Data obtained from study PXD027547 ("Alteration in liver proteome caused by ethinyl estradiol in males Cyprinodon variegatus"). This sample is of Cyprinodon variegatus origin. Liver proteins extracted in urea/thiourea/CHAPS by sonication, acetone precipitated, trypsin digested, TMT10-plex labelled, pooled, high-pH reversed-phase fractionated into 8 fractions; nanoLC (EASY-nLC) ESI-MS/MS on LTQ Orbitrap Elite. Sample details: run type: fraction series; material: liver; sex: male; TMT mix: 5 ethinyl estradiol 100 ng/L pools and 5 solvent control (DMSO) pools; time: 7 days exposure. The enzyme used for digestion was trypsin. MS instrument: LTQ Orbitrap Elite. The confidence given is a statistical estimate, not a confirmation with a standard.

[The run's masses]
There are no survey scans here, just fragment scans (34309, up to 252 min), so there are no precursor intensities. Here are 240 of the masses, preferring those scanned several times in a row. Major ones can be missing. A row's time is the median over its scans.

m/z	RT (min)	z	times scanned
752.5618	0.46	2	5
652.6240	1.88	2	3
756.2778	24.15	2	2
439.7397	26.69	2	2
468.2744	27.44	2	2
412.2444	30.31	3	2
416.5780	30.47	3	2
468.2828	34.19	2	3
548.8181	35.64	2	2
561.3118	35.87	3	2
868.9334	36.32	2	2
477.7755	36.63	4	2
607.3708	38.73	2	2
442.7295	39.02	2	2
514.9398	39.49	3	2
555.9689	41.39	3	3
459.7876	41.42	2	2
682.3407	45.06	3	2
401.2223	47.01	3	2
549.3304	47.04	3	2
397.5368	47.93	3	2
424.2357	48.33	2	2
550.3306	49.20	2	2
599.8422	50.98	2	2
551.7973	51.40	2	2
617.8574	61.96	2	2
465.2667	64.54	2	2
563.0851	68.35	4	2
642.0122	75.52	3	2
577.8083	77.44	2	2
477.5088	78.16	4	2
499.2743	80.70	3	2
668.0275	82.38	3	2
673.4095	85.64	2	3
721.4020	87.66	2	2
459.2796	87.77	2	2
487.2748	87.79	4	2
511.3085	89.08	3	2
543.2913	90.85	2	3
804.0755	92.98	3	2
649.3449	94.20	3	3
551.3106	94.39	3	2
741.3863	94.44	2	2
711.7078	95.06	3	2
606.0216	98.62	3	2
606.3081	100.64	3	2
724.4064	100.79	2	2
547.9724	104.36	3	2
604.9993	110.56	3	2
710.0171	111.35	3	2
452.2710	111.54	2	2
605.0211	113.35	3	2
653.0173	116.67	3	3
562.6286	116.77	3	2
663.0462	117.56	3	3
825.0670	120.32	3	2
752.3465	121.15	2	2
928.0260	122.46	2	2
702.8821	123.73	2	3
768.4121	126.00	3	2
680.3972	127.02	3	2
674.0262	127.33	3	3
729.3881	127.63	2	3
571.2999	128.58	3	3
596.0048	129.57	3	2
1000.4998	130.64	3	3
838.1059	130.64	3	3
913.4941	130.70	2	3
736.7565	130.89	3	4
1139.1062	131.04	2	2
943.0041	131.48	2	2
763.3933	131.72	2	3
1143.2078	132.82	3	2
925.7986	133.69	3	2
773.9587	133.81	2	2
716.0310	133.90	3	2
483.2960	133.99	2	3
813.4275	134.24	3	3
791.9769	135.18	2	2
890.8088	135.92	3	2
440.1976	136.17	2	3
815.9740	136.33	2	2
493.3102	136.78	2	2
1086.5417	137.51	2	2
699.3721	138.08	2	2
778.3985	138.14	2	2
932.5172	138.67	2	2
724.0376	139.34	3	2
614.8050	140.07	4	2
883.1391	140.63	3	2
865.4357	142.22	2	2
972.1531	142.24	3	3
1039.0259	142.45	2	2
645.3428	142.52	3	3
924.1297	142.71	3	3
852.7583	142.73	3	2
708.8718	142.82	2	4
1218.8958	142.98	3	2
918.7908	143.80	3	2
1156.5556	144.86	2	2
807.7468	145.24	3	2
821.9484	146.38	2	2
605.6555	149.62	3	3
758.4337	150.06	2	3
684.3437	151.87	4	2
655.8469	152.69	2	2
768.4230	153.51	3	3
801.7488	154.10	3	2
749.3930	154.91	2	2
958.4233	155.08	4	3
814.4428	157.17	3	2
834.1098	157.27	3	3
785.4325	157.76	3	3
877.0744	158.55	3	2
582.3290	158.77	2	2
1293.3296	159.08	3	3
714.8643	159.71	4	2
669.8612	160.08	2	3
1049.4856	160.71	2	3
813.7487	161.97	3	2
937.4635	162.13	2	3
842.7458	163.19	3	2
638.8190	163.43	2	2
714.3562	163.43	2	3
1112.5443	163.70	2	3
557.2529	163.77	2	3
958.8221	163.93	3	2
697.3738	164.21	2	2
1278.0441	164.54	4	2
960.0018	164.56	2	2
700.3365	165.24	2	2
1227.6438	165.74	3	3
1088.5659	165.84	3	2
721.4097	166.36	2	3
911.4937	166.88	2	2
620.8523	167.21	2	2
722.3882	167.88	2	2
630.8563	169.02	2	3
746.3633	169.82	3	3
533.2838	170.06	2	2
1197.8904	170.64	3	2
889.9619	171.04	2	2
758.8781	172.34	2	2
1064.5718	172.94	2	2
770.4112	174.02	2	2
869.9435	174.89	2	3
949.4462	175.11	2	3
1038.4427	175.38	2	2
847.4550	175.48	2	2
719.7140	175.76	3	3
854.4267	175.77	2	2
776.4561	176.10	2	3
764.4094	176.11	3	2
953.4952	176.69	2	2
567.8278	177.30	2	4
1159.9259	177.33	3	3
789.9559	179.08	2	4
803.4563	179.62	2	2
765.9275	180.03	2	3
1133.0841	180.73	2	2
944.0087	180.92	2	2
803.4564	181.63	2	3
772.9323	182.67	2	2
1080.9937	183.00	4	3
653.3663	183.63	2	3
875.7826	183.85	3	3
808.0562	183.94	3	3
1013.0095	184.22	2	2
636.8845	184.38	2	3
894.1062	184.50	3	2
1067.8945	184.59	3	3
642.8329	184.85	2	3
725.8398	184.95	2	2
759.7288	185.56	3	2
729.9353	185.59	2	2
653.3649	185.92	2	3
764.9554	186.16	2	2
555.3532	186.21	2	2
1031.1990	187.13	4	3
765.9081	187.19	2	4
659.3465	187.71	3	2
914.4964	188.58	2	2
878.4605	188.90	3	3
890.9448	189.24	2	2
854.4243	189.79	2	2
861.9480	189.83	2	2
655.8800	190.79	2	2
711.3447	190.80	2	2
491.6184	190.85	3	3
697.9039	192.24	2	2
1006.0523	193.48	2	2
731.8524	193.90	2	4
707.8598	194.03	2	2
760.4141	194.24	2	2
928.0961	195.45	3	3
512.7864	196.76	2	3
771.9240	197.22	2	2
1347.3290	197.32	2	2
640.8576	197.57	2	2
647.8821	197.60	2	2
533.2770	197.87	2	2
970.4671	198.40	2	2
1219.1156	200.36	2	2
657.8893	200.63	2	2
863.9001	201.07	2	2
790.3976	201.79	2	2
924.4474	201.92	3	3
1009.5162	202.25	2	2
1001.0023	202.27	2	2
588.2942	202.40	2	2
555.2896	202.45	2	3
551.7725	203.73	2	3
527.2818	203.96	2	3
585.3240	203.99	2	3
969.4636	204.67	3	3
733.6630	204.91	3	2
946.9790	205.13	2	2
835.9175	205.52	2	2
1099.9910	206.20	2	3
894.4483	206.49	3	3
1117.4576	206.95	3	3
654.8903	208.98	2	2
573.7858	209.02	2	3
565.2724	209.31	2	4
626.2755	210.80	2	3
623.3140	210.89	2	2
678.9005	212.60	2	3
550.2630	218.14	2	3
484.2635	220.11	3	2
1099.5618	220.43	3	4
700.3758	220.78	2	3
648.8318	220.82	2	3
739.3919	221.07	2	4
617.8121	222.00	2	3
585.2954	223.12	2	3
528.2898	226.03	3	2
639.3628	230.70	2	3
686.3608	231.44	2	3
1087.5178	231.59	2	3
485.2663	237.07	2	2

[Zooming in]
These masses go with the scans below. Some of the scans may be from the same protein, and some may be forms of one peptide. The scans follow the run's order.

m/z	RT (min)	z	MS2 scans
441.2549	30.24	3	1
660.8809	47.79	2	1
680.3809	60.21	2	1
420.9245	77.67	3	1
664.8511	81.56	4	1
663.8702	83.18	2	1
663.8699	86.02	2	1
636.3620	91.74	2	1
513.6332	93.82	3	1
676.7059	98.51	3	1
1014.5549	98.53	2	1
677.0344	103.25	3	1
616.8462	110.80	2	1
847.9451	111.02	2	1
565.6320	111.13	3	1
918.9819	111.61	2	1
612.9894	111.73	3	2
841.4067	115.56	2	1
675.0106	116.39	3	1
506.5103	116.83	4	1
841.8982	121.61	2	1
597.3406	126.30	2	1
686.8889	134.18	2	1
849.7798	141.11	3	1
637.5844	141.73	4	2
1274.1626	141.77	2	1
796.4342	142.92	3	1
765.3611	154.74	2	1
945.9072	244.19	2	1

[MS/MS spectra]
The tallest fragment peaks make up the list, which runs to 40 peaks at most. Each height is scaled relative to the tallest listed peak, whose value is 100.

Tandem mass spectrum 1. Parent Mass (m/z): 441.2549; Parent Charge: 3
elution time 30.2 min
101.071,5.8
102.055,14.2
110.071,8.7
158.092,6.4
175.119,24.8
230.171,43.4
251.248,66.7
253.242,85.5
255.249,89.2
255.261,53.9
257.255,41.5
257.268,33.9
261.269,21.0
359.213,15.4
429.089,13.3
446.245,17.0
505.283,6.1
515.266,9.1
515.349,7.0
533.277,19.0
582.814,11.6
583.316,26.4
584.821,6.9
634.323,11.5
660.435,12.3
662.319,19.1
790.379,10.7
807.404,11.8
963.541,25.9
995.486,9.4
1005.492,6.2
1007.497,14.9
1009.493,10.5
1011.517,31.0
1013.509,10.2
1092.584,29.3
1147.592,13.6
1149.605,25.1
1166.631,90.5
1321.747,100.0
Identified fragments:
101.071,Imm-Q
102.055,Imm-E
158.092,y(1)-NH3
175.119,y(1)
230.171,tag ion
359.213,b(1)
446.245,b(2)
505.283,a(3)
515.266,b(3)-H2O
515.349,y(2)-NH3
533.277,b(3)
634.323,a(4)
660.435,y(3)
662.319,b(4)
790.379,b(5)
963.541,y(6)
1321.747,prec
Candidate: [TMT6plex]-ESSEQK[TMT6plex]R [almost certain]

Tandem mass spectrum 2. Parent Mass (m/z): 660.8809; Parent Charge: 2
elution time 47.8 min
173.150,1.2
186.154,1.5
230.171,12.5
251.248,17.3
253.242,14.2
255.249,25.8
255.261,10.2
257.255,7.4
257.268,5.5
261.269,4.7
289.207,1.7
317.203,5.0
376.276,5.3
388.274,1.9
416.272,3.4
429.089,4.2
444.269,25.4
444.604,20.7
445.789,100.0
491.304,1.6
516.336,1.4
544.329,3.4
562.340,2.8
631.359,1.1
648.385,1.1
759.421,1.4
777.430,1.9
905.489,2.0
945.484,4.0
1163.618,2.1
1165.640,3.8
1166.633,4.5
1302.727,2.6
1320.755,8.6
Identified fragments:
230.171,tag ion
289.207,a(1)
317.203,b(1)
376.276,y(1)
388.274,a(2)
416.272,b(2)
491.304,y(2)
516.336,a(3)
544.329,b(3)
562.340,y(3)
631.359,b(4)
759.421,b(5)
777.430,y(5)
905.489,y(6)
945.484,b(7)
1320.755,prec
Candidate: [TMT6plex]-SVQSQADK[TMT6plex] [highly likely]

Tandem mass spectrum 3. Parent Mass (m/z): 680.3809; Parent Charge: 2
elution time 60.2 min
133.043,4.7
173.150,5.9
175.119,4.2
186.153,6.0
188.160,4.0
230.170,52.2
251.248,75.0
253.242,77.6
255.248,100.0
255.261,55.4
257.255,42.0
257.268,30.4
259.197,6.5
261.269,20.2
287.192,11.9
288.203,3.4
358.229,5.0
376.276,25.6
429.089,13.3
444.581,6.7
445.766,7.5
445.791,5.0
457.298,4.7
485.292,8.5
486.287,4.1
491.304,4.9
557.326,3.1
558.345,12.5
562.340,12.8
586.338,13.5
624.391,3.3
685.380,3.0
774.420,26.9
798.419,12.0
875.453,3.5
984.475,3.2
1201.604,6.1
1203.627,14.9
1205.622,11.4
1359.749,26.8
Identified fragments:
230.170,tag ion
259.197,a(1)
287.192,b(1)
376.276,y(1)
457.298,a(3)
485.292,b(3)
491.304,y(2)
558.345,a(4)
562.340,y(3)
586.338,b(4)
774.420,y(5)
798.419,b(6)
984.475,b(8)
1359.749,prec
Candidate: [TMT6plex]-GPTTPDADK[TMT6plex] [almost certain]

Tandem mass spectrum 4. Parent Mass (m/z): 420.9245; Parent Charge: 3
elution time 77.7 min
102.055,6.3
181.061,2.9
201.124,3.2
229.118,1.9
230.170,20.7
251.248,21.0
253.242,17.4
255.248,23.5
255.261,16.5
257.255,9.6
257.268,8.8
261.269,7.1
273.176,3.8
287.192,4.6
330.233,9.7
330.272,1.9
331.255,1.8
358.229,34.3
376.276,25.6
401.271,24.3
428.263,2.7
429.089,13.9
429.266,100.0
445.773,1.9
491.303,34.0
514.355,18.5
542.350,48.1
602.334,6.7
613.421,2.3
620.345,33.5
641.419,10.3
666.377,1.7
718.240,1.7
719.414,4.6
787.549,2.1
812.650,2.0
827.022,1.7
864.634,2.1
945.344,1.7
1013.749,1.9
Identified fragments:
102.055,Imm-E
201.124,int(VE-CO)
229.118,int(VE)
230.170,tag ion
287.192,b(1)
330.233,a(2)
358.229,b(2)
376.276,y(1)
401.271,a(3)
429.266,b(3)
491.303,y(2)
514.355,a(4)
542.350,b(4)
602.334,y(3)-H2O
613.421,a(5)
620.345,y(3)
641.419,b(5)
719.414,y(4)
Candidate: [TMT6plex]-GAAIVEDK[TMT6plex] [almost certain]

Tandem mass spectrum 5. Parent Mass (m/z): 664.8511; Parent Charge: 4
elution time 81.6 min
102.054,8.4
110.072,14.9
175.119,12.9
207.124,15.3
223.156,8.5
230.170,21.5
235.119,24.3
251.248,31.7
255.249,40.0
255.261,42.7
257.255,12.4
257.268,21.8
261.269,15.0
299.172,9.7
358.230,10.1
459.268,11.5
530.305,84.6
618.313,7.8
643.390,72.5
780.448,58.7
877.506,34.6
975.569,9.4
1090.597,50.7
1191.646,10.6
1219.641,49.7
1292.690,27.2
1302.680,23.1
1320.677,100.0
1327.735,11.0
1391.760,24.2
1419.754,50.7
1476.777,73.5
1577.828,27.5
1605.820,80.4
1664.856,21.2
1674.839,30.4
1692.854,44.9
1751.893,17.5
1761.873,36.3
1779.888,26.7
Identified fragments:
102.054,Imm-E
110.072,Imm-H
175.119,y(1)
207.124,int(PH-CO)
230.170,tag ion
235.119,int(PH)
299.172,int(IAN)
358.230,b(1)
459.268,y(4)
530.305,y(5)
618.313,b(3)
643.390,y(6)
780.448,y(7)
877.506,y(8)
975.569,b(4)
1090.597,b(5)
1191.646,a(6)
1219.641,b(6)
1292.690,a(7)
1302.680,b(7)-H2O
1320.677,b(7)
1391.760,a(8)
1419.754,b(8)
1476.777,b(9)
1577.828,a(10)
1605.820,b(10)
1664.856,a(11)
1674.839,b(11)-H2O
1692.854,b(11)
1751.893,a(12)
1761.873,b(12)-H2O
1779.888,b(12)
Candidate: [TMT6plex]-QMEK[TMT6plex]DETVGESSPHIANIGR [almost certain]

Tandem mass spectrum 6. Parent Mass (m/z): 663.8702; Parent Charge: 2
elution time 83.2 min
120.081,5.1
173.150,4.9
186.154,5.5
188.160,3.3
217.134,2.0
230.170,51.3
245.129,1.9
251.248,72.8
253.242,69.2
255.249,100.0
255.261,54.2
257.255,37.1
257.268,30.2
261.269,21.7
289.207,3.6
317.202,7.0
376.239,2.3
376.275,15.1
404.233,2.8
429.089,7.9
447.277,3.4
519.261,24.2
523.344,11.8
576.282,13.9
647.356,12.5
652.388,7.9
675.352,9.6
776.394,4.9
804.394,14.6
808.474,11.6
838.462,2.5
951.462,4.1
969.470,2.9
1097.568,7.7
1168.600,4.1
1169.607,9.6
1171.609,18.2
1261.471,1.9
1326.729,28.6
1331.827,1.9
Identified fragments:
120.081,Imm-F
230.170,tag ion
289.207,a(1)
317.202,b(1)
376.239,a(2)
376.275,y(1)
404.233,b(2)
519.261,b(3)
523.344,y(2)
576.282,b(4)
647.356,a(5)
652.388,y(3)
675.352,b(5)
776.394,a(6)
804.394,b(6)
808.474,y(5)
951.462,b(7)
1326.729,prec
Candidate: [TMT6plex]-SSN[Deamidated]GVEFK[TMT6plex] [almost certain]

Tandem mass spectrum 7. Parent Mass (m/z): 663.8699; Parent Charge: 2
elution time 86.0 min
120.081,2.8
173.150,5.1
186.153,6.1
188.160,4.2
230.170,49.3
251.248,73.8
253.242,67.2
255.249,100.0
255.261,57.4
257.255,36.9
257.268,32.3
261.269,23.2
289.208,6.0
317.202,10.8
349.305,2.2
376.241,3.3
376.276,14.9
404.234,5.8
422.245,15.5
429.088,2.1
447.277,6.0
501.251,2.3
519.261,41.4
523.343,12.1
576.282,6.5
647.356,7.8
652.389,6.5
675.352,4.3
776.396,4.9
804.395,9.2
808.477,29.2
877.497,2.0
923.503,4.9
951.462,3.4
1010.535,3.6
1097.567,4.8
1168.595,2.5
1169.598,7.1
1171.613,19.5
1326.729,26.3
The same precursor as scan 6, but 3 min later. Shared peaks include that scan's b(4), b(5), b(6), b(7), y(1), y(2), y(3) and y(5).
Identified fragments:
120.081,Imm-F
230.170,tag ion
289.208,a(1)
317.202,b(1)
376.241,a(2)
376.276,y(1)
404.234,b(2)
501.251,b(3)-H2O
519.261,b(3)
523.343,y(2)
576.282,b(4)
647.356,a(5)
652.389,y(3)
675.352,b(5)
776.396,a(6)
804.395,b(6)
808.477,y(5)
923.503,y(6)
951.462,b(7)
1010.535,y(7)
1326.729,prec
Candidate: [TMT6plex]-SSN[Deamidated]GVEFK[TMT6plex] [almost certain]

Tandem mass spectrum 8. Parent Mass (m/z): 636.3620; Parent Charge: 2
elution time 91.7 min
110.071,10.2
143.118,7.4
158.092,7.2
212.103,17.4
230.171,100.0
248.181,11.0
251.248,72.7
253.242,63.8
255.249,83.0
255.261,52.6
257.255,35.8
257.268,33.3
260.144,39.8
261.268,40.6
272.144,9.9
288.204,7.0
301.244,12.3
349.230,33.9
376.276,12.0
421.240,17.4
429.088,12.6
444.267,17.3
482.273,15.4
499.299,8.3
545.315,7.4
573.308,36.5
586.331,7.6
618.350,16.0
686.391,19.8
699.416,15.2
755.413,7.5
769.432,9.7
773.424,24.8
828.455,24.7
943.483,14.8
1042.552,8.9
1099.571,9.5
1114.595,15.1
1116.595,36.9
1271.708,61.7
Identified fragments:
158.092,y(1)-NH3
230.171,tag ion
288.204,y(2)
301.244,a(1)
444.267,b(2)
482.273,y(4)-NH3
499.299,y(4)
545.315,a(3)
573.308,b(3)
586.331,y(5)
686.391,b(4)
699.416,y(6)
755.413,b(5)-H2O
773.424,b(5)
828.455,y(7)
943.483,y(8)
1271.708,prec
Candidate: [TMT6plex]-VDEISPNIR [almost certain]

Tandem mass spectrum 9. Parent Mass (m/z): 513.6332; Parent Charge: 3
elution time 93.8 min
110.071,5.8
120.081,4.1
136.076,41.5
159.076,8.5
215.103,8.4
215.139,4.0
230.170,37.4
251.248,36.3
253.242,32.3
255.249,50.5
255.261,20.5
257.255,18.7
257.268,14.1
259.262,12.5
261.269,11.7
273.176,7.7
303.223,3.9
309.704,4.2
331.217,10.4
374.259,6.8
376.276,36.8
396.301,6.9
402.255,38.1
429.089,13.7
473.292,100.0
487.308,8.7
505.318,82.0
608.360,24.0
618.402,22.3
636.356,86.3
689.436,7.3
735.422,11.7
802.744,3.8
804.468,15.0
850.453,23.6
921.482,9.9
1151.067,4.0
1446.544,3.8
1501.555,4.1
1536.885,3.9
Identified fragments:
136.076,Imm-Y
215.103,int(VN[Deamidated])
230.170,tag ion
303.223,a(1)
309.704,y(3)++
331.217,b(1)
374.259,a(2)
376.276,y(1)
402.255,b(2)
473.292,b(3)
487.308,y(2)-H2O
505.318,y(2)
608.360,a(4)
618.402,y(3)
636.356,b(4)
689.436,y(4)
735.422,b(5)
804.468,y(5)
850.453,b(6)
921.482,b(7)
Candidate: [TMT6plex]-TAAYVN[Deamidated]AIEK[TMT6plex] [almost certain]

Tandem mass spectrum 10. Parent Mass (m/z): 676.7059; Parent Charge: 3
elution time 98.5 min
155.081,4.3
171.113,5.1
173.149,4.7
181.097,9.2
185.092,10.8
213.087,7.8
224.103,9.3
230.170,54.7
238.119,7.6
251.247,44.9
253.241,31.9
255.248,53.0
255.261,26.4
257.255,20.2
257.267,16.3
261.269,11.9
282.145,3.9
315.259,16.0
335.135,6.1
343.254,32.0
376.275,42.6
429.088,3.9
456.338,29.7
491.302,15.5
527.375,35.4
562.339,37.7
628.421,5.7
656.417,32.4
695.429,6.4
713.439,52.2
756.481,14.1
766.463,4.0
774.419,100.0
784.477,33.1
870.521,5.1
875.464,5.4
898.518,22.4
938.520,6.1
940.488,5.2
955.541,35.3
Compared with scan 3, the neutral mass is about 668.35 Da heavier. Shared peaks include scan 3's y(1), y(2), y(3) and y(5). Shifted by that mass: that scan's b(1) to 955.541 (b(8) here).
Identified fragments:
155.081,int(GP)
185.092,int(PD-CO)
213.087,int(PD)
230.170,tag ion
315.259,a(1)
343.254,b(1)
376.275,y(1)
456.338,b(2)
491.302,y(2)
527.375,b(3)
562.339,y(3)
628.421,a(4)
656.417,b(4)
695.429,b(5)-H2O
713.439,b(5)
756.481,a(6)
766.463,b(6)-H2O
774.419,y(5)
784.477,b(6)
870.521,a(7)
875.464,y(6)
898.518,b(7)
938.520,b(8)-NH3
955.541,b(8)
Candidate: [TMT6plex]-IIAEGANGPTTPDADK[TMT6plex] [almost certain]

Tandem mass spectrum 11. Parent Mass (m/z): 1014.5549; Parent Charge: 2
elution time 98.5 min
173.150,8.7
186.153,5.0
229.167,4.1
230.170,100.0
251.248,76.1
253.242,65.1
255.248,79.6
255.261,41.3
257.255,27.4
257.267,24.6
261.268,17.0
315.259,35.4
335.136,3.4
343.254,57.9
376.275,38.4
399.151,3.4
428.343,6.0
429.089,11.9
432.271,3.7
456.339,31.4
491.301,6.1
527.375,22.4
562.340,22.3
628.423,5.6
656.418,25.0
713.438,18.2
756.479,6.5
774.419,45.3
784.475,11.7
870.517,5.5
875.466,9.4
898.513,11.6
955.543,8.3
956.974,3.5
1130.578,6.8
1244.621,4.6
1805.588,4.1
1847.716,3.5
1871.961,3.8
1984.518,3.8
Same neutral mass as scan 10, at another charge and at about the same time. Recurring here: scan 10's b(6), b(7), b(8), y(1), y(2), y(3), y(5) and y(6).
Identified fragments:
230.170,tag ion
315.259,a(1)
343.254,b(1)
376.275,y(1)
399.151,int(PDAD)
428.343,a(2)
456.339,b(2)
491.301,y(2)
527.375,b(3)
562.340,y(3)
628.423,a(4)
656.418,b(4)
713.438,b(5)
756.479,a(6)
774.419,y(5)
784.475,b(6)
875.466,y(6)
898.513,b(7)
955.543,b(8)
1244.621,y(10)
Candidate: [TMT6plex]-IIAEGANGPTTPDADK[TMT6plex] [almost certain]

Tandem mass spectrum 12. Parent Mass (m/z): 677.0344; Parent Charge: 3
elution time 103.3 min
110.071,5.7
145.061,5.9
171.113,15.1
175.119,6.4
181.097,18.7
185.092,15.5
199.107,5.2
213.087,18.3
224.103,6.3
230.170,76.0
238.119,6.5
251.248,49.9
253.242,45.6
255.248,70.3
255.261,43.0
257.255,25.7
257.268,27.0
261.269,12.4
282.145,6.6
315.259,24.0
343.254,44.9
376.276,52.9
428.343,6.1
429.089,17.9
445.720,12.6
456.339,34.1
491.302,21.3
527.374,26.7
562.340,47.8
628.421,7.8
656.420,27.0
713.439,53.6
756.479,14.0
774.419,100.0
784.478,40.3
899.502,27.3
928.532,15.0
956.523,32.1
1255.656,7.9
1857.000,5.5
Compared with scan 10, the neutral mass is about 0.99 Da heavier. The peaks in common include that scan's b(3), b(4), b(5), b(6), y(1), y(2), y(3) and y(5). Shifted by that mass: scan 10's b(7) to 899.502, b(8) to 956.523.
Identified fragments:
171.113,int(PT-CO)
181.097,int(PT-H2O)
185.092,int(PD-CO)
199.107,int(PT)
213.087,int(PD)
230.170,tag ion
315.259,a(1)
343.254,b(1)
376.276,y(1)
428.343,a(2)
456.339,b(2)
491.302,y(2)
527.374,b(3)
562.340,y(3)
628.421,a(4)
656.420,b(4)
713.439,b(5)
756.479,a(6)
774.419,y(5)
784.478,b(6)
899.502,b(7)
928.532,a(8)
956.523,b(8)
Candidate: [TMT6plex]-IIAEGAN[Deamidated]GPTTPDADK[TMT6plex] [almost certain]

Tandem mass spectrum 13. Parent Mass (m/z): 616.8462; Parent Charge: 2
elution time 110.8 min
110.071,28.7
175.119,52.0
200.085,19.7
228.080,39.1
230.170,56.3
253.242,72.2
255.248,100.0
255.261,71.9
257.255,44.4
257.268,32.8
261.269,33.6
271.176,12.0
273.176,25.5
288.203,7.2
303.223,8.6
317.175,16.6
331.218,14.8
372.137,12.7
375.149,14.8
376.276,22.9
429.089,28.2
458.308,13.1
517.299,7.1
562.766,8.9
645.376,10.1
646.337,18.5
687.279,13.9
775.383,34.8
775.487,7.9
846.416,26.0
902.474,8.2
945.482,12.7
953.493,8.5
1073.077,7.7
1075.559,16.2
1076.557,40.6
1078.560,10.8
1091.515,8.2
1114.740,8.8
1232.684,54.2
Identified fragments:
175.119,y(1)
230.170,tag ion
271.176,y(2)-NH3
288.203,y(2)
303.223,a(1)
331.218,b(1)
458.308,y(4)
517.299,b(2)
646.337,b(3)
775.383,b(4)
846.416,b(5)
902.474,y(7)
945.482,b(6)
1232.684,prec
Candidate: [TMT6plex]-TWEEAVLR [almost certain]

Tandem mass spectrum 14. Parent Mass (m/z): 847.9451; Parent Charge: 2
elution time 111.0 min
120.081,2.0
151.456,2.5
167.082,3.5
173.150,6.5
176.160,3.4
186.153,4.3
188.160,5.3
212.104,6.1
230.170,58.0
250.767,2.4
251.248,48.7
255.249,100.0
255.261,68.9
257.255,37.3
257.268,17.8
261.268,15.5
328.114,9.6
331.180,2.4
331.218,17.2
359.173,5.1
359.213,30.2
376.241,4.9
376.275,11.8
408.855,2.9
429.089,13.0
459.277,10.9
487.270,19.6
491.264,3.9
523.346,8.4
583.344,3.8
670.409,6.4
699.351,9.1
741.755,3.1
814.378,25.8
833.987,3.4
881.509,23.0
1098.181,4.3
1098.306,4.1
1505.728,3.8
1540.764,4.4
Identified fragments:
120.081,Imm-F
230.170,tag ion
328.114,int(PDD)
331.218,a(1)
359.173,int(PNF)
359.213,b(1)
376.275,y(1)
459.277,a(2)
487.270,b(2)
523.346,y(2)
670.409,y(3)
699.351,b(4)
814.378,b(5)
881.509,y(5)
Candidate: [TMT6plex]-EQPDDPNFFK[TMT6plex] [almost certain]

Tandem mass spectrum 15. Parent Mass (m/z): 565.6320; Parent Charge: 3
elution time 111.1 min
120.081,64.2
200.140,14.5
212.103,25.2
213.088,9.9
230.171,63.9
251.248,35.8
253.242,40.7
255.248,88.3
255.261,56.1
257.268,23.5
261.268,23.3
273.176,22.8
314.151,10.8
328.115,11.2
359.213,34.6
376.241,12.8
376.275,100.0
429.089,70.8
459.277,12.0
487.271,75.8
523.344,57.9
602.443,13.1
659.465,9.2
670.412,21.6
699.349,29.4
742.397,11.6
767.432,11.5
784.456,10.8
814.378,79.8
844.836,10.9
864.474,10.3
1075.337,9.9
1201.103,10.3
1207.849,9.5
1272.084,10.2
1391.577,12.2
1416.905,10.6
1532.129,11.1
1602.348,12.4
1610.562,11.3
The same neutral mass as scan 14, in a different charge state and at about the same time. Shared peaks include that scan's b(1), b(2), b(4), b(5), y(1), y(2) and y(3).
Identified fragments:
120.081,Imm-F
212.103,int(PN)
213.088,int(PD)
230.171,tag ion
328.115,int(PDD)
359.213,b(1)
376.275,y(1)
459.277,a(2)
487.271,b(2)
523.344,y(2)
670.412,y(3)
699.349,b(4)
767.432,y(4)-NH3
784.456,y(4)
814.378,b(5)
864.474,y(5)-NH3
Candidate: [TMT6plex]-EQPDDPNFFK[TMT6plex] [almost certain]

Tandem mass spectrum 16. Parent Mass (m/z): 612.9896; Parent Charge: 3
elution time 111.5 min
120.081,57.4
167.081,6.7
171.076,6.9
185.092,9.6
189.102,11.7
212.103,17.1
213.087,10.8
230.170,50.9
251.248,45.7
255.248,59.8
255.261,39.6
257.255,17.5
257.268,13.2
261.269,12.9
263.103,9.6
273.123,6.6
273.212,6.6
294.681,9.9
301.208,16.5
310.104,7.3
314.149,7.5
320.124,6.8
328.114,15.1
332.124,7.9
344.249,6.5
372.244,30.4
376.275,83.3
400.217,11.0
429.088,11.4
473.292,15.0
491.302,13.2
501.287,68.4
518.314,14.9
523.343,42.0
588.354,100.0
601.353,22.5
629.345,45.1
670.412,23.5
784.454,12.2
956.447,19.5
Compared with scan 14, this peptide measures about 142.07 Da heavier. Recurring here: scan 14's y(1), y(2) and y(3). Shifted by that mass: scan 14's b(1) to 501.287 (b(3) here), b(2) to 629.345 (b(4) here), b(5) to 956.447 (b(7) here).
Identified fragments:
120.081,Imm-F
185.092,int(PD-CO)
212.103,int(PN)
213.087,int(PD)
230.170,tag ion
273.212,a(1)
301.208,b(1)
328.114,int(PDD)
344.249,a(2)
372.244,b(2)
376.275,y(1)
473.292,a(3)
501.287,b(3)
523.343,y(2)
601.353,a(4)
629.345,b(4)
670.412,y(3)
784.454,y(4)
956.447,b(7)
Candidate: [TMT6plex]-AAEQPDDPNFFK[TMT6plex] [almost certain]

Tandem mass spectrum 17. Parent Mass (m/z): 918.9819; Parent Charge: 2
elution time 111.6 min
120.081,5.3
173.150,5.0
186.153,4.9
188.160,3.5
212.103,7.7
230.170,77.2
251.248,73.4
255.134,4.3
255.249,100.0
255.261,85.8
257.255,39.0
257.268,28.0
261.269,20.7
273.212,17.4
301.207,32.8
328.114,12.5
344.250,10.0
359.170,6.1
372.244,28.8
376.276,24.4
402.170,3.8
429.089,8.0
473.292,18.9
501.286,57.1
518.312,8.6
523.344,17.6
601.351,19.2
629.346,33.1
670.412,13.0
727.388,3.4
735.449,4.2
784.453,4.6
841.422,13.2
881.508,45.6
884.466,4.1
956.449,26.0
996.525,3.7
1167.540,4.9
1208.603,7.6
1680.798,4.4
The same neutral mass as scan 16, at another charge and at about the same time. Recurring here: scan 16's b(2), b(3), b(4), b(7), y(1), y(2), y(3) and y(4).
Identified fragments:
120.081,Imm-F
212.103,int(PN)
230.170,tag ion
273.212,a(1)
301.207,b(1)
328.114,int(PDD)
344.250,a(2)
359.170,int(PNF)
372.244,b(2)
376.276,y(1)
473.292,a(3)
501.286,b(3)
523.344,y(2)
601.351,a(4)
629.346,b(4)
670.412,y(3)
784.453,y(4)
841.422,b(6)
881.508,y(5)
956.449,b(7)
996.525,y(6)
1167.540,b(9)
1208.603,y(8)
Candidate: [TMT6plex]-AAEQPDDPNFFK[TMT6plex] [almost certain]

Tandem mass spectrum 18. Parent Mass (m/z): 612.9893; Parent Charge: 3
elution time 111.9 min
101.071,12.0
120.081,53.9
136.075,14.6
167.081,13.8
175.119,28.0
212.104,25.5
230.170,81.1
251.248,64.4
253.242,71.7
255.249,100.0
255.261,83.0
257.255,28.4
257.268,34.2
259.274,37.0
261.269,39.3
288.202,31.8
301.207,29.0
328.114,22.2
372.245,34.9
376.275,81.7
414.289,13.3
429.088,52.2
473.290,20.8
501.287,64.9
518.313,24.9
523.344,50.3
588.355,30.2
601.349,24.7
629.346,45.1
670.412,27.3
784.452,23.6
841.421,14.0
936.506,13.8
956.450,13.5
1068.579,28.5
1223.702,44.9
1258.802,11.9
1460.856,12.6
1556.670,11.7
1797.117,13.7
The same precursor as scan 16 and at about the same time. Recurring here: that scan's b(2), b(3), b(4), b(7), y(1), y(2), y(3) and y(4).
Identified fragments:
101.071,Imm-Q
120.081,Imm-F
230.170,tag ion
301.207,b(1)
328.114,int(PDD)
372.245,b(2)
376.275,y(1)
473.290,a(3)
501.287,b(3)
523.344,y(2)
601.349,a(4)
629.346,b(4)
670.412,y(3)
784.452,y(4)
841.421,b(6)
956.450,b(7)
Candidate: [TMT6plex]-AAEQPDDPNFFK[TMT6plex] [almost certain]

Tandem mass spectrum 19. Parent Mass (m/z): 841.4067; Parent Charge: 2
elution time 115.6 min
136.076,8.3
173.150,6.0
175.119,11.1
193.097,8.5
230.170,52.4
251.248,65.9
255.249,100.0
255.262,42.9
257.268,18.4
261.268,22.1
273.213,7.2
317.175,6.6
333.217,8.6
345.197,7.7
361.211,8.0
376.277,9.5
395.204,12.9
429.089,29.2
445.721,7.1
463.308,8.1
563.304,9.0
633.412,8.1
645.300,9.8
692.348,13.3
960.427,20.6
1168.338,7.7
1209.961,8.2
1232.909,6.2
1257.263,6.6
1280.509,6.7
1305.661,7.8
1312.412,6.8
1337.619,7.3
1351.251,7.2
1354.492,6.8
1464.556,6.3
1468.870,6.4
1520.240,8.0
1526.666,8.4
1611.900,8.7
Identified fragments:
136.076,Imm-Y
175.119,y(1)
230.170,tag ion
345.197,b(1)
395.204,y(3)
645.300,b(4)
960.427,b(6)
1337.619,y(11)
Candidate: [TMT6plex]-DNGEWEVVEGYR [highly likely]

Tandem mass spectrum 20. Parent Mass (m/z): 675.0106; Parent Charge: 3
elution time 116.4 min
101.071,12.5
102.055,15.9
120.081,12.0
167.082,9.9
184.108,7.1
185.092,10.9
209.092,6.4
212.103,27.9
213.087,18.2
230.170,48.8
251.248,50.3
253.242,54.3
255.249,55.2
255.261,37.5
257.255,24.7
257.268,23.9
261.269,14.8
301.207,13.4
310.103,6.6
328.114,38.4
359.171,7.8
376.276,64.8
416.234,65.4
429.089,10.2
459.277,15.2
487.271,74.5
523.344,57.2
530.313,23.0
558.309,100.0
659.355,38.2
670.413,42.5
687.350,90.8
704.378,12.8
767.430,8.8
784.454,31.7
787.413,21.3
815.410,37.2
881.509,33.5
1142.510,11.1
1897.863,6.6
Compared with scan 17, this peptide measures about 186.06 Da heavier. Shared peaks include that scan's b(1), y(1), y(2), y(3), y(4) and y(5). Moved by the same mass: that scan's b(2) to 558.309 (b(4) here), b(3) to 687.350 (b(5) here), b(4) to 815.410 (b(6) here), b(7) to 1142.510 (b(9) here).
Identified fragments:
101.071,Imm-Q
102.055,Imm-E
120.081,Imm-F
184.108,int(PN-CO)
185.092,int(PD-CO)
212.103,int(PN)
213.087,int(PD)
230.170,tag ion
301.207,b(1)
328.114,int(PDD)
359.171,int(PNF)
376.276,y(1)
416.234,b(2)
459.277,a(3)
487.271,b(3)
523.344,y(2)
530.313,a(4)
558.309,b(4)
659.355,a(5)
670.413,y(3)
687.350,b(5)
767.430,y(4)-NH3
784.454,y(4)
787.413,a(6)
815.410,b(6)
881.509,y(5)
1142.510,b(9)
Candidate: [TMT6plex]-ADAAEQPDDPNFFK[TMT6plex] [almost certain]

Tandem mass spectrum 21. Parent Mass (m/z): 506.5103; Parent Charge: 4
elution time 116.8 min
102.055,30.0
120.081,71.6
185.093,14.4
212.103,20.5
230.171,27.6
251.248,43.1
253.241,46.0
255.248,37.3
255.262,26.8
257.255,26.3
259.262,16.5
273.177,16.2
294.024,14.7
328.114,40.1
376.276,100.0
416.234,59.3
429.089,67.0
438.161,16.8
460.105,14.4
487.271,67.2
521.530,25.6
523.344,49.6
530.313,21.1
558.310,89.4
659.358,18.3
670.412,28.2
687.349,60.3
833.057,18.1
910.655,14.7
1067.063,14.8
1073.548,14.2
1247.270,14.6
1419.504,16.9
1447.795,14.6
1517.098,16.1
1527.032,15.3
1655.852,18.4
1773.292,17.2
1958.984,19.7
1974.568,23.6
Same neutral mass as scan 20, in a different charge state and at about the same time. Shared peaks include that scan's b(2), b(3), b(4), b(5), y(1), y(2) and y(3).
Identified fragments:
102.055,Imm-E
120.081,Imm-F
212.103,int(PN)
230.171,tag ion
328.114,int(PDD)
376.276,y(1)
416.234,b(2)
487.271,b(3)
523.344,y(2)
530.313,a(4)
558.310,b(4)
659.358,a(5)
670.412,y(3)
687.349,b(5)
Candidate: [TMT6plex]-ADAAEQPDDPNFFK[TMT6plex] [almost certain]

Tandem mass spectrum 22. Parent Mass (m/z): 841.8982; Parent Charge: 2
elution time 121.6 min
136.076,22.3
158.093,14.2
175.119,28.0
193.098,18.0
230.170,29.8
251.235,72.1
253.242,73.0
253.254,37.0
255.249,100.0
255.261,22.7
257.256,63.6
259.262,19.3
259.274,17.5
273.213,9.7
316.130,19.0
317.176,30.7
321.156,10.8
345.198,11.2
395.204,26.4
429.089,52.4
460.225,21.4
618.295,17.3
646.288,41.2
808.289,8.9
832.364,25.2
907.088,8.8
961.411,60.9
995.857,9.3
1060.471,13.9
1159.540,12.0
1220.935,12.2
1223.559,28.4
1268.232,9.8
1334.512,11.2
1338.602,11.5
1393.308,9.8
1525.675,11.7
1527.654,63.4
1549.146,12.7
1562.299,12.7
Relative to scan 19, the neutral mass is about 0.98 Da heavier. Shared peaks include scan 19's b(1), y(1) and y(3). Shifted by that mass: that scan's b(4) to 646.288, b(6) to 961.411, y(11) to 1338.602.
Identified fragments:
136.076,Imm-Y
158.093,y(1)-NH3
175.119,y(1)
230.170,tag ion
321.156,y(2)-NH3
345.198,b(1)
395.204,y(3)
460.225,b(2)
618.295,a(4)
646.288,b(4)
832.364,b(5)
961.411,b(6)
1060.471,b(7)
1159.540,b(8)
1223.559,y(10)
1338.602,y(11)
Candidate: [TMT6plex]-DN[Deamidated]GEWEVVEGYR [almost certain]

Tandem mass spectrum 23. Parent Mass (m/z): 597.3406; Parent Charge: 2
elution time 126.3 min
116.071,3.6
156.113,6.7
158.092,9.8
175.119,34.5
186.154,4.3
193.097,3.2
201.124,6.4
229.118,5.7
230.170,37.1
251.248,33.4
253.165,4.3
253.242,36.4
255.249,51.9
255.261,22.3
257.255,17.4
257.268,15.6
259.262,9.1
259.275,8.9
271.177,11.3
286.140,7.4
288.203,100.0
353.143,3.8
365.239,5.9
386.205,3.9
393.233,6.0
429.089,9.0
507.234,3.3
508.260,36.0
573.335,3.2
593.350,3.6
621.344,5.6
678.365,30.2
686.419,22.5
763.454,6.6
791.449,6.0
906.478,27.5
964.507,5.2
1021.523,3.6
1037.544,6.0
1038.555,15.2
Identified fragments:
158.092,y(1)-NH3
175.119,y(1)
201.124,int(N[Deamidated]L-CO)
229.118,int(N[Deamidated]L)
230.170,tag ion
271.177,y(2)-NH3
286.140,int(N[Deamidated]LG)
288.203,y(2)
365.239,a(1)
386.205,y(3)-NH3
393.233,b(1)
508.260,b(2)
573.335,y(5)
593.350,a(3)
621.344,b(3)
678.365,b(4)
686.419,y(6)
763.454,a(5)
791.449,b(5)
906.478,b(6)
Candidate: [TMT6plex]-YN[Deamidated]LGLDLR [almost certain]

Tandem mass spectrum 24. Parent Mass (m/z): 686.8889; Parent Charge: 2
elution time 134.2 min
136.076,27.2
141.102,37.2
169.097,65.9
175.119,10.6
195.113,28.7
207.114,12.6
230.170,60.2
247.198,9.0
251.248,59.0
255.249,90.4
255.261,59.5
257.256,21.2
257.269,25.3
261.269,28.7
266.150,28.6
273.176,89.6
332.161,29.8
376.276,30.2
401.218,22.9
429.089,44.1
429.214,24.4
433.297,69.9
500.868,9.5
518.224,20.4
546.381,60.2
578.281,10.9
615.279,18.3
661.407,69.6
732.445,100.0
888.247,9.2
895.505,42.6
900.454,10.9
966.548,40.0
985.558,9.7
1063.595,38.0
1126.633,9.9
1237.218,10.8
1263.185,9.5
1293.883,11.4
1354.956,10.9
Identified fragments:
136.076,Imm-Y
195.113,b(2)-H2O
230.170,tag ion
266.150,int(PPA)
332.161,int(PAY)
376.276,y(1)
429.214,int(PPAY)
433.297,y(2)
518.224,int(PAYAD)
546.381,y(3)
615.279,int(PPAYAD)
661.407,y(4)
732.445,y(5)
895.505,y(6)
966.548,y(7)
1063.595,y(8)
Candidate: [Acetyl]-AVPPAYADLGK[TMT6plex] [almost certain]

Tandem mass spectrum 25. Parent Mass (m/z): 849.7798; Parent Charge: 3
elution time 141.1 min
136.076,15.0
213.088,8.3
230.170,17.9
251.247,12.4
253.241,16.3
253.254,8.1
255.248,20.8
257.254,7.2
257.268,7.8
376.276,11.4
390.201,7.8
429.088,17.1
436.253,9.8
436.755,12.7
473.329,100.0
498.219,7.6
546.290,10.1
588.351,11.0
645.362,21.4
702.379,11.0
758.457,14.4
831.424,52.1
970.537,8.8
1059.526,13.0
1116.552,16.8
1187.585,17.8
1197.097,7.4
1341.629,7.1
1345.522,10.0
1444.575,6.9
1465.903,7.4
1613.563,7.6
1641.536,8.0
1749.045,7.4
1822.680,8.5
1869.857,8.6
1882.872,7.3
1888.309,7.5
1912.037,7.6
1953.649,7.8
Identified fragments:
136.076,Imm-Y
213.088,int(PD)
230.170,tag ion
376.276,y(1)
390.201,b(1)
473.329,y(2)
498.219,int(PDGID)
546.290,b(3)
588.351,y(3)
645.362,b(4)
702.379,b(5)
758.457,y(5)
831.424,b(6)
970.537,y(7)
1059.526,b(8)
1116.552,b(9)
1187.585,b(10)
Candidate: [TMT6plex]-C[Carbamidomethyl]VGVGEIDGAIYNPDGIDPK[TMT6plex] [almost certain]

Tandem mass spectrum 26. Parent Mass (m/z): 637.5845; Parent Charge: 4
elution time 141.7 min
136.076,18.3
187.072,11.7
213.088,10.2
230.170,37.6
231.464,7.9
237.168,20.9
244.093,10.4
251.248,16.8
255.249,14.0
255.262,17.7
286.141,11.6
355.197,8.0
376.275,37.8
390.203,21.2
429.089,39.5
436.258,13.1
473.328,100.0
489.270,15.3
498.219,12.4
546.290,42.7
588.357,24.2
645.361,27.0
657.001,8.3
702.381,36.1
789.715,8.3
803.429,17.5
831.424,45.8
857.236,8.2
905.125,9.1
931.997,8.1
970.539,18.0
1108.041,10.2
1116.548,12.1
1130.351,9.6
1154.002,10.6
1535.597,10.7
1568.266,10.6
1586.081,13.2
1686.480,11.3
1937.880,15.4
The same neutral mass as scan 25, in a different charge state. Shared peaks include that scan's b(4), b(5), b(6), b(9), y(1), y(2), y(3) and y(7).
Identified fragments:
136.076,Imm-Y
187.072,int(GE)
213.088,int(PD)
230.170,tag ion
237.168,y(2)++
244.093,int(DGA)
286.141,int(VGE)
376.275,y(1)
390.203,b(1)
473.328,y(2)
489.270,b(2)
498.219,int(PDGID)
546.290,b(3)
588.357,y(3)
645.361,b(4)
702.381,b(5)
803.429,a(6)
831.424,b(6)
970.539,y(7)
1116.548,b(9)
Candidate: [TMT6plex]-C[Carbamidomethyl]VGVGEIDGAIYNPDGIDPK[TMT6plex] [almost certain]

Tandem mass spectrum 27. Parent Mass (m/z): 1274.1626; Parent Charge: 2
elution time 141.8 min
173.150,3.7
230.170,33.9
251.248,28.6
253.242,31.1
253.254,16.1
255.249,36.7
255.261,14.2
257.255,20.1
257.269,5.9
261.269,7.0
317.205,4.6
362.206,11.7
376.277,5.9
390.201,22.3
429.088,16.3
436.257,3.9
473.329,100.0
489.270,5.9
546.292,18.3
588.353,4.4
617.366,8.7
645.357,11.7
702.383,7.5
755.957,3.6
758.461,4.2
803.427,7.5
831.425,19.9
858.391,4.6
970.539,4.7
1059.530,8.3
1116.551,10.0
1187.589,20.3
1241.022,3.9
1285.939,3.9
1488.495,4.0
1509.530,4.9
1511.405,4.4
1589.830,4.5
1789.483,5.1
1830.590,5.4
The same neutral mass as scan 26, in a different charge state and at about the same time. Shared peaks include scan 26's b(4), b(5), b(6), b(9), y(1), y(2), y(3) and y(7).
Identified fragments:
230.170,tag ion
362.206,a(1)
376.277,y(1)
390.201,b(1)
473.329,y(2)
489.270,b(2)
546.292,b(3)
588.353,y(3)
617.366,a(4)
645.357,b(4)
702.383,b(5)
758.461,y(5)
803.427,a(6)
831.425,b(6)
970.539,y(7)
1059.530,b(8)
1116.551,b(9)
1187.589,b(10)
Candidate: [TMT6plex]-C[Carbamidomethyl]VGVGEIDGAIYNPDGIDPK[TMT6plex] [almost certain]

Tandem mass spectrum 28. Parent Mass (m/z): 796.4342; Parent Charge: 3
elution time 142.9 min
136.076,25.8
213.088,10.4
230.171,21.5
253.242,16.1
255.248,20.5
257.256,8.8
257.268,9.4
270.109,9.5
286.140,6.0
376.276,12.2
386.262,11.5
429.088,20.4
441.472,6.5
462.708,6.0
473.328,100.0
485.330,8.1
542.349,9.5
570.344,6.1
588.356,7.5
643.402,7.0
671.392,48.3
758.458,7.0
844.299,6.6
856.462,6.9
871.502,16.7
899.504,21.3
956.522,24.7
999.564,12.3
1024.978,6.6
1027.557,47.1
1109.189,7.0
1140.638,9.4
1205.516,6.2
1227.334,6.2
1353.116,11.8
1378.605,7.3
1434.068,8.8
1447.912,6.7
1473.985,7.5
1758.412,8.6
Compared with scan 26, the neutral mass is about 160.03 Da lighter. Recurring here: scan 26's y(1), y(2) and y(3). Moved by the same mass: that scan's b(3) to 386.262 (b(2) here), b(4) to 485.330 (b(3) here), b(5) to 542.349 (b(4) here), b(6) to 671.392 (b(5) here), b(9) to 956.522 (b(8) here).
Identified fragments:
136.076,Imm-Y
213.088,int(PD)
230.171,tag ion
270.109,int(PDG)
286.140,int(VGE)
376.276,y(1)
386.262,b(2)
473.328,y(2)
485.330,b(3)
542.349,b(4)
570.344,y(3)-H2O
588.356,y(3)
643.402,a(5)
671.392,b(5)
758.458,y(5)
856.462,y(6)-NH3
871.502,a(7)
899.504,b(7)
956.522,b(8)
999.564,a(9)
1027.557,b(9)
1140.638,b(10)
Candidate: [TMT6plex]-VGVGEIDGAIYNPDGIDPK[TMT6plex] [almost certain]

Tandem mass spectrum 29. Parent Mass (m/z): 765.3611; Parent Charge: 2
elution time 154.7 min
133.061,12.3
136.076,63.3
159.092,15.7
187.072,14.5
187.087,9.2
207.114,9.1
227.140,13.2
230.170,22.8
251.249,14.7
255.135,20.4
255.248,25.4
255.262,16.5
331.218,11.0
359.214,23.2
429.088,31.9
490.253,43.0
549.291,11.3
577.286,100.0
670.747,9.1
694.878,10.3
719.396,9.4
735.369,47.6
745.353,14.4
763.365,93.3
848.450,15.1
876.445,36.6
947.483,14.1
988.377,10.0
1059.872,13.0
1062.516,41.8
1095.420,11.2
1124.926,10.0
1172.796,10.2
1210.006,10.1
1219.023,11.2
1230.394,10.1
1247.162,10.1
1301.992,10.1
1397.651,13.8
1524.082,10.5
Identified fragments:
133.061,y(1)
136.076,Imm-Y
159.092,Imm-W
187.072,y(2)-NH3
230.170,tag ion
331.218,a(1)
359.214,b(1)
490.253,b(2)
549.291,a(3)
577.286,b(3)
735.369,a(4)
745.353,b(4)-H2O
763.365,b(4)
848.450,a(5)
876.445,b(5)
947.483,b(6)
1062.516,b(7)
1397.651,b(10)
Candidate: [TMT6plex]-EMSWIADTYAN [almost certain]

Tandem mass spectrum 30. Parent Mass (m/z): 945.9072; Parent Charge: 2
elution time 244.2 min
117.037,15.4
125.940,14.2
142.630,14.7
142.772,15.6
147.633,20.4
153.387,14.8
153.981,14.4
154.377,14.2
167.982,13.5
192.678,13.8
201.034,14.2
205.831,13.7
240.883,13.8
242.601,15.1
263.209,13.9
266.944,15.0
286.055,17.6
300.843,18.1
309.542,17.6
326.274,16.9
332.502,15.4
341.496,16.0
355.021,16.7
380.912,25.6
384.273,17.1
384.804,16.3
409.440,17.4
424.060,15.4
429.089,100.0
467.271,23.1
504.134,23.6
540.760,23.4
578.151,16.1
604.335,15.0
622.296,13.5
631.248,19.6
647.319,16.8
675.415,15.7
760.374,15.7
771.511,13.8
Identified fragments: none made
Candidate: unidentified

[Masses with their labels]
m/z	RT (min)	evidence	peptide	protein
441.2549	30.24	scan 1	[TMT6plex]-ESSEQK[TMT6plex]R	Glutamate dehydrogenase (A0A3Q2DEG7)
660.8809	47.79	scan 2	[TMT6plex]-SVQSQADK[TMT6plex]	F-actin-capping protein subunit beta (A0A3Q2DKA6)
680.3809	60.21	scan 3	[TMT6plex]-GPTTPDADK[TMT6plex]	Glutamate dehydrogenase (A0A3Q2DEG7)
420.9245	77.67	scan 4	[TMT6plex]-GAAIVEDK[TMT6plex]	Glutamate dehydrogenase (A0A3Q2DEG7)
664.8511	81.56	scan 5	[TMT6plex]-QMEK[TMT6plex]DETVGESSPHIANIGR	F-actin-capping protein subunit beta (A0A3Q2DKA6)
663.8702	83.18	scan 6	[TMT6plex]-SSN[Deamidated]GVEFK[TMT6plex]	Non-selective voltage-gated ion channel VDAC2 (A0A3Q2G6M1)
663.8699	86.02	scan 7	[TMT6plex]-SSN[Deamidated]GVEFK[TMT6plex]	Non-selective voltage-gated ion channel VDAC2 (A0A3Q2G6M1)
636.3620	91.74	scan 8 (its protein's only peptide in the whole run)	[TMT6plex]-VDEISPNIR	Signal recognition particle subunit SRP68 (A0A3Q2D2H6) (rests on one peptide)
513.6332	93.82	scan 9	[TMT6plex]-TAAYVN[Deamidated]AIEK[TMT6plex]	Glutamate dehydrogenase (A0A3Q2DEG7)
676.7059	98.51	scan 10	[TMT6plex]-IIAEGANGPTTPDADK[TMT6plex]	Glutamate dehydrogenase (A0A3Q2DEG7)
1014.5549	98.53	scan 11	[TMT6plex]-IIAEGANGPTTPDADK[TMT6plex]	Glutamate dehydrogenase (A0A3Q2DEG7)
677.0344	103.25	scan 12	[TMT6plex]-IIAEGAN[Deamidated]GPTTPDADK[TMT6plex]	Glutamate dehydrogenase (A0A3Q2DEG7)
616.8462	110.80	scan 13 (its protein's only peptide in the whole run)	[TMT6plex]-TWEEAVLR	Calpain 5a (A0A3Q2CNS0) (rests on one peptide)
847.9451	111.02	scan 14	[TMT6plex]-EQPDDPNFFK[TMT6plex]	Glutamate dehydrogenase (A0A3Q2DEG7)
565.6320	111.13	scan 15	[TMT6plex]-EQPDDPNFFK[TMT6plex]	Glutamate dehydrogenase (A0A3Q2DEG7)
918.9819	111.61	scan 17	[TMT6plex]-AAEQPDDPNFFK[TMT6plex]	Glutamate dehydrogenase (A0A3Q2DEG7)
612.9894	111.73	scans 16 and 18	[TMT6plex]-AAEQPDDPNFFK[TMT6plex]	Glutamate dehydrogenase (A0A3Q2DEG7)
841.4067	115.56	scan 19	[TMT6plex]-DNGEWEVVEGYR	Glutamate dehydrogenase (A0A3Q2DEG7)
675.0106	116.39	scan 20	[TMT6plex]-ADAAEQPDDPNFFK[TMT6plex]	Glutamate dehydrogenase (A0A3Q2DEG7)
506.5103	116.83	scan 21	[TMT6plex]-ADAAEQPDDPNFFK[TMT6plex]	Glutamate dehydrogenase (A0A3Q2DEG7)
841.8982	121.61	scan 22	[TMT6plex]-DN[Deamidated]GEWEVVEGYR	Glutamate dehydrogenase (A0A3Q2DEG7)
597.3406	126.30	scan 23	[TMT6plex]-YN[Deamidated]LGLDLR	Glutamate dehydrogenase (A0A3Q2DEG7)
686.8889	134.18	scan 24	[Acetyl]-AVPPAYADLGK[TMT6plex]	Non-selective voltage-gated ion channel VDAC2 (A0A3Q2G6M1)
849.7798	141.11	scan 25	[TMT6plex]-C[Carbamidomethyl]VGVGEIDGAIYNPDGIDPK[TMT6plex]	Glutamate dehydrogenase (A0A3Q2DEG7)
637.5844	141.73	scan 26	[TMT6plex]-C[Carbamidomethyl]VGVGEIDGAIYNPDGIDPK[TMT6plex]	Glutamate dehydrogenase (A0A3Q2DEG7)
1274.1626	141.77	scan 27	[TMT6plex]-C[Carbamidomethyl]VGVGEIDGAIYNPDGIDPK[TMT6plex]	Glutamate dehydrogenase (A0A3Q2DEG7)
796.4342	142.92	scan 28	[TMT6plex]-VGVGEIDGAIYNPDGIDPK[TMT6plex]	Glutamate dehydrogenase (A0A3Q2DEG7)
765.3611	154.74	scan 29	[TMT6plex]-EMSWIADTYAN	Glutamate dehydrogenase (A0A3Q2DEG7)
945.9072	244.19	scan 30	unknown	-

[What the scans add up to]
- Scans 1, 3, 4, 9, 10, 11, 12, 14, 15, 16, 17, 18, 19, 20, 21, 22, 23, 25, 26, 27, 28 and 29: 13 peptides of Glutamate dehydrogenase (A0A3Q2DEG7). These scans cover residues 39-52, 61-68, 77-83, 109-120, 185-195, 280-299, 353-368 and 481-498 of its 511 residues.
- Scans 2 and 5: 2 peptides of F-actin-capping protein subunit beta (A0A3Q2DKA6). These scans cover residues 196-215 and 245-252 of its 272 residues.
- Scans 6, 7 and 24: 2 peptides of Non-selective voltage-gated ion channel VDAC2 (A0A3Q2G6M1). These scans cover residues 2-12 and 35-42 of its 283 residues.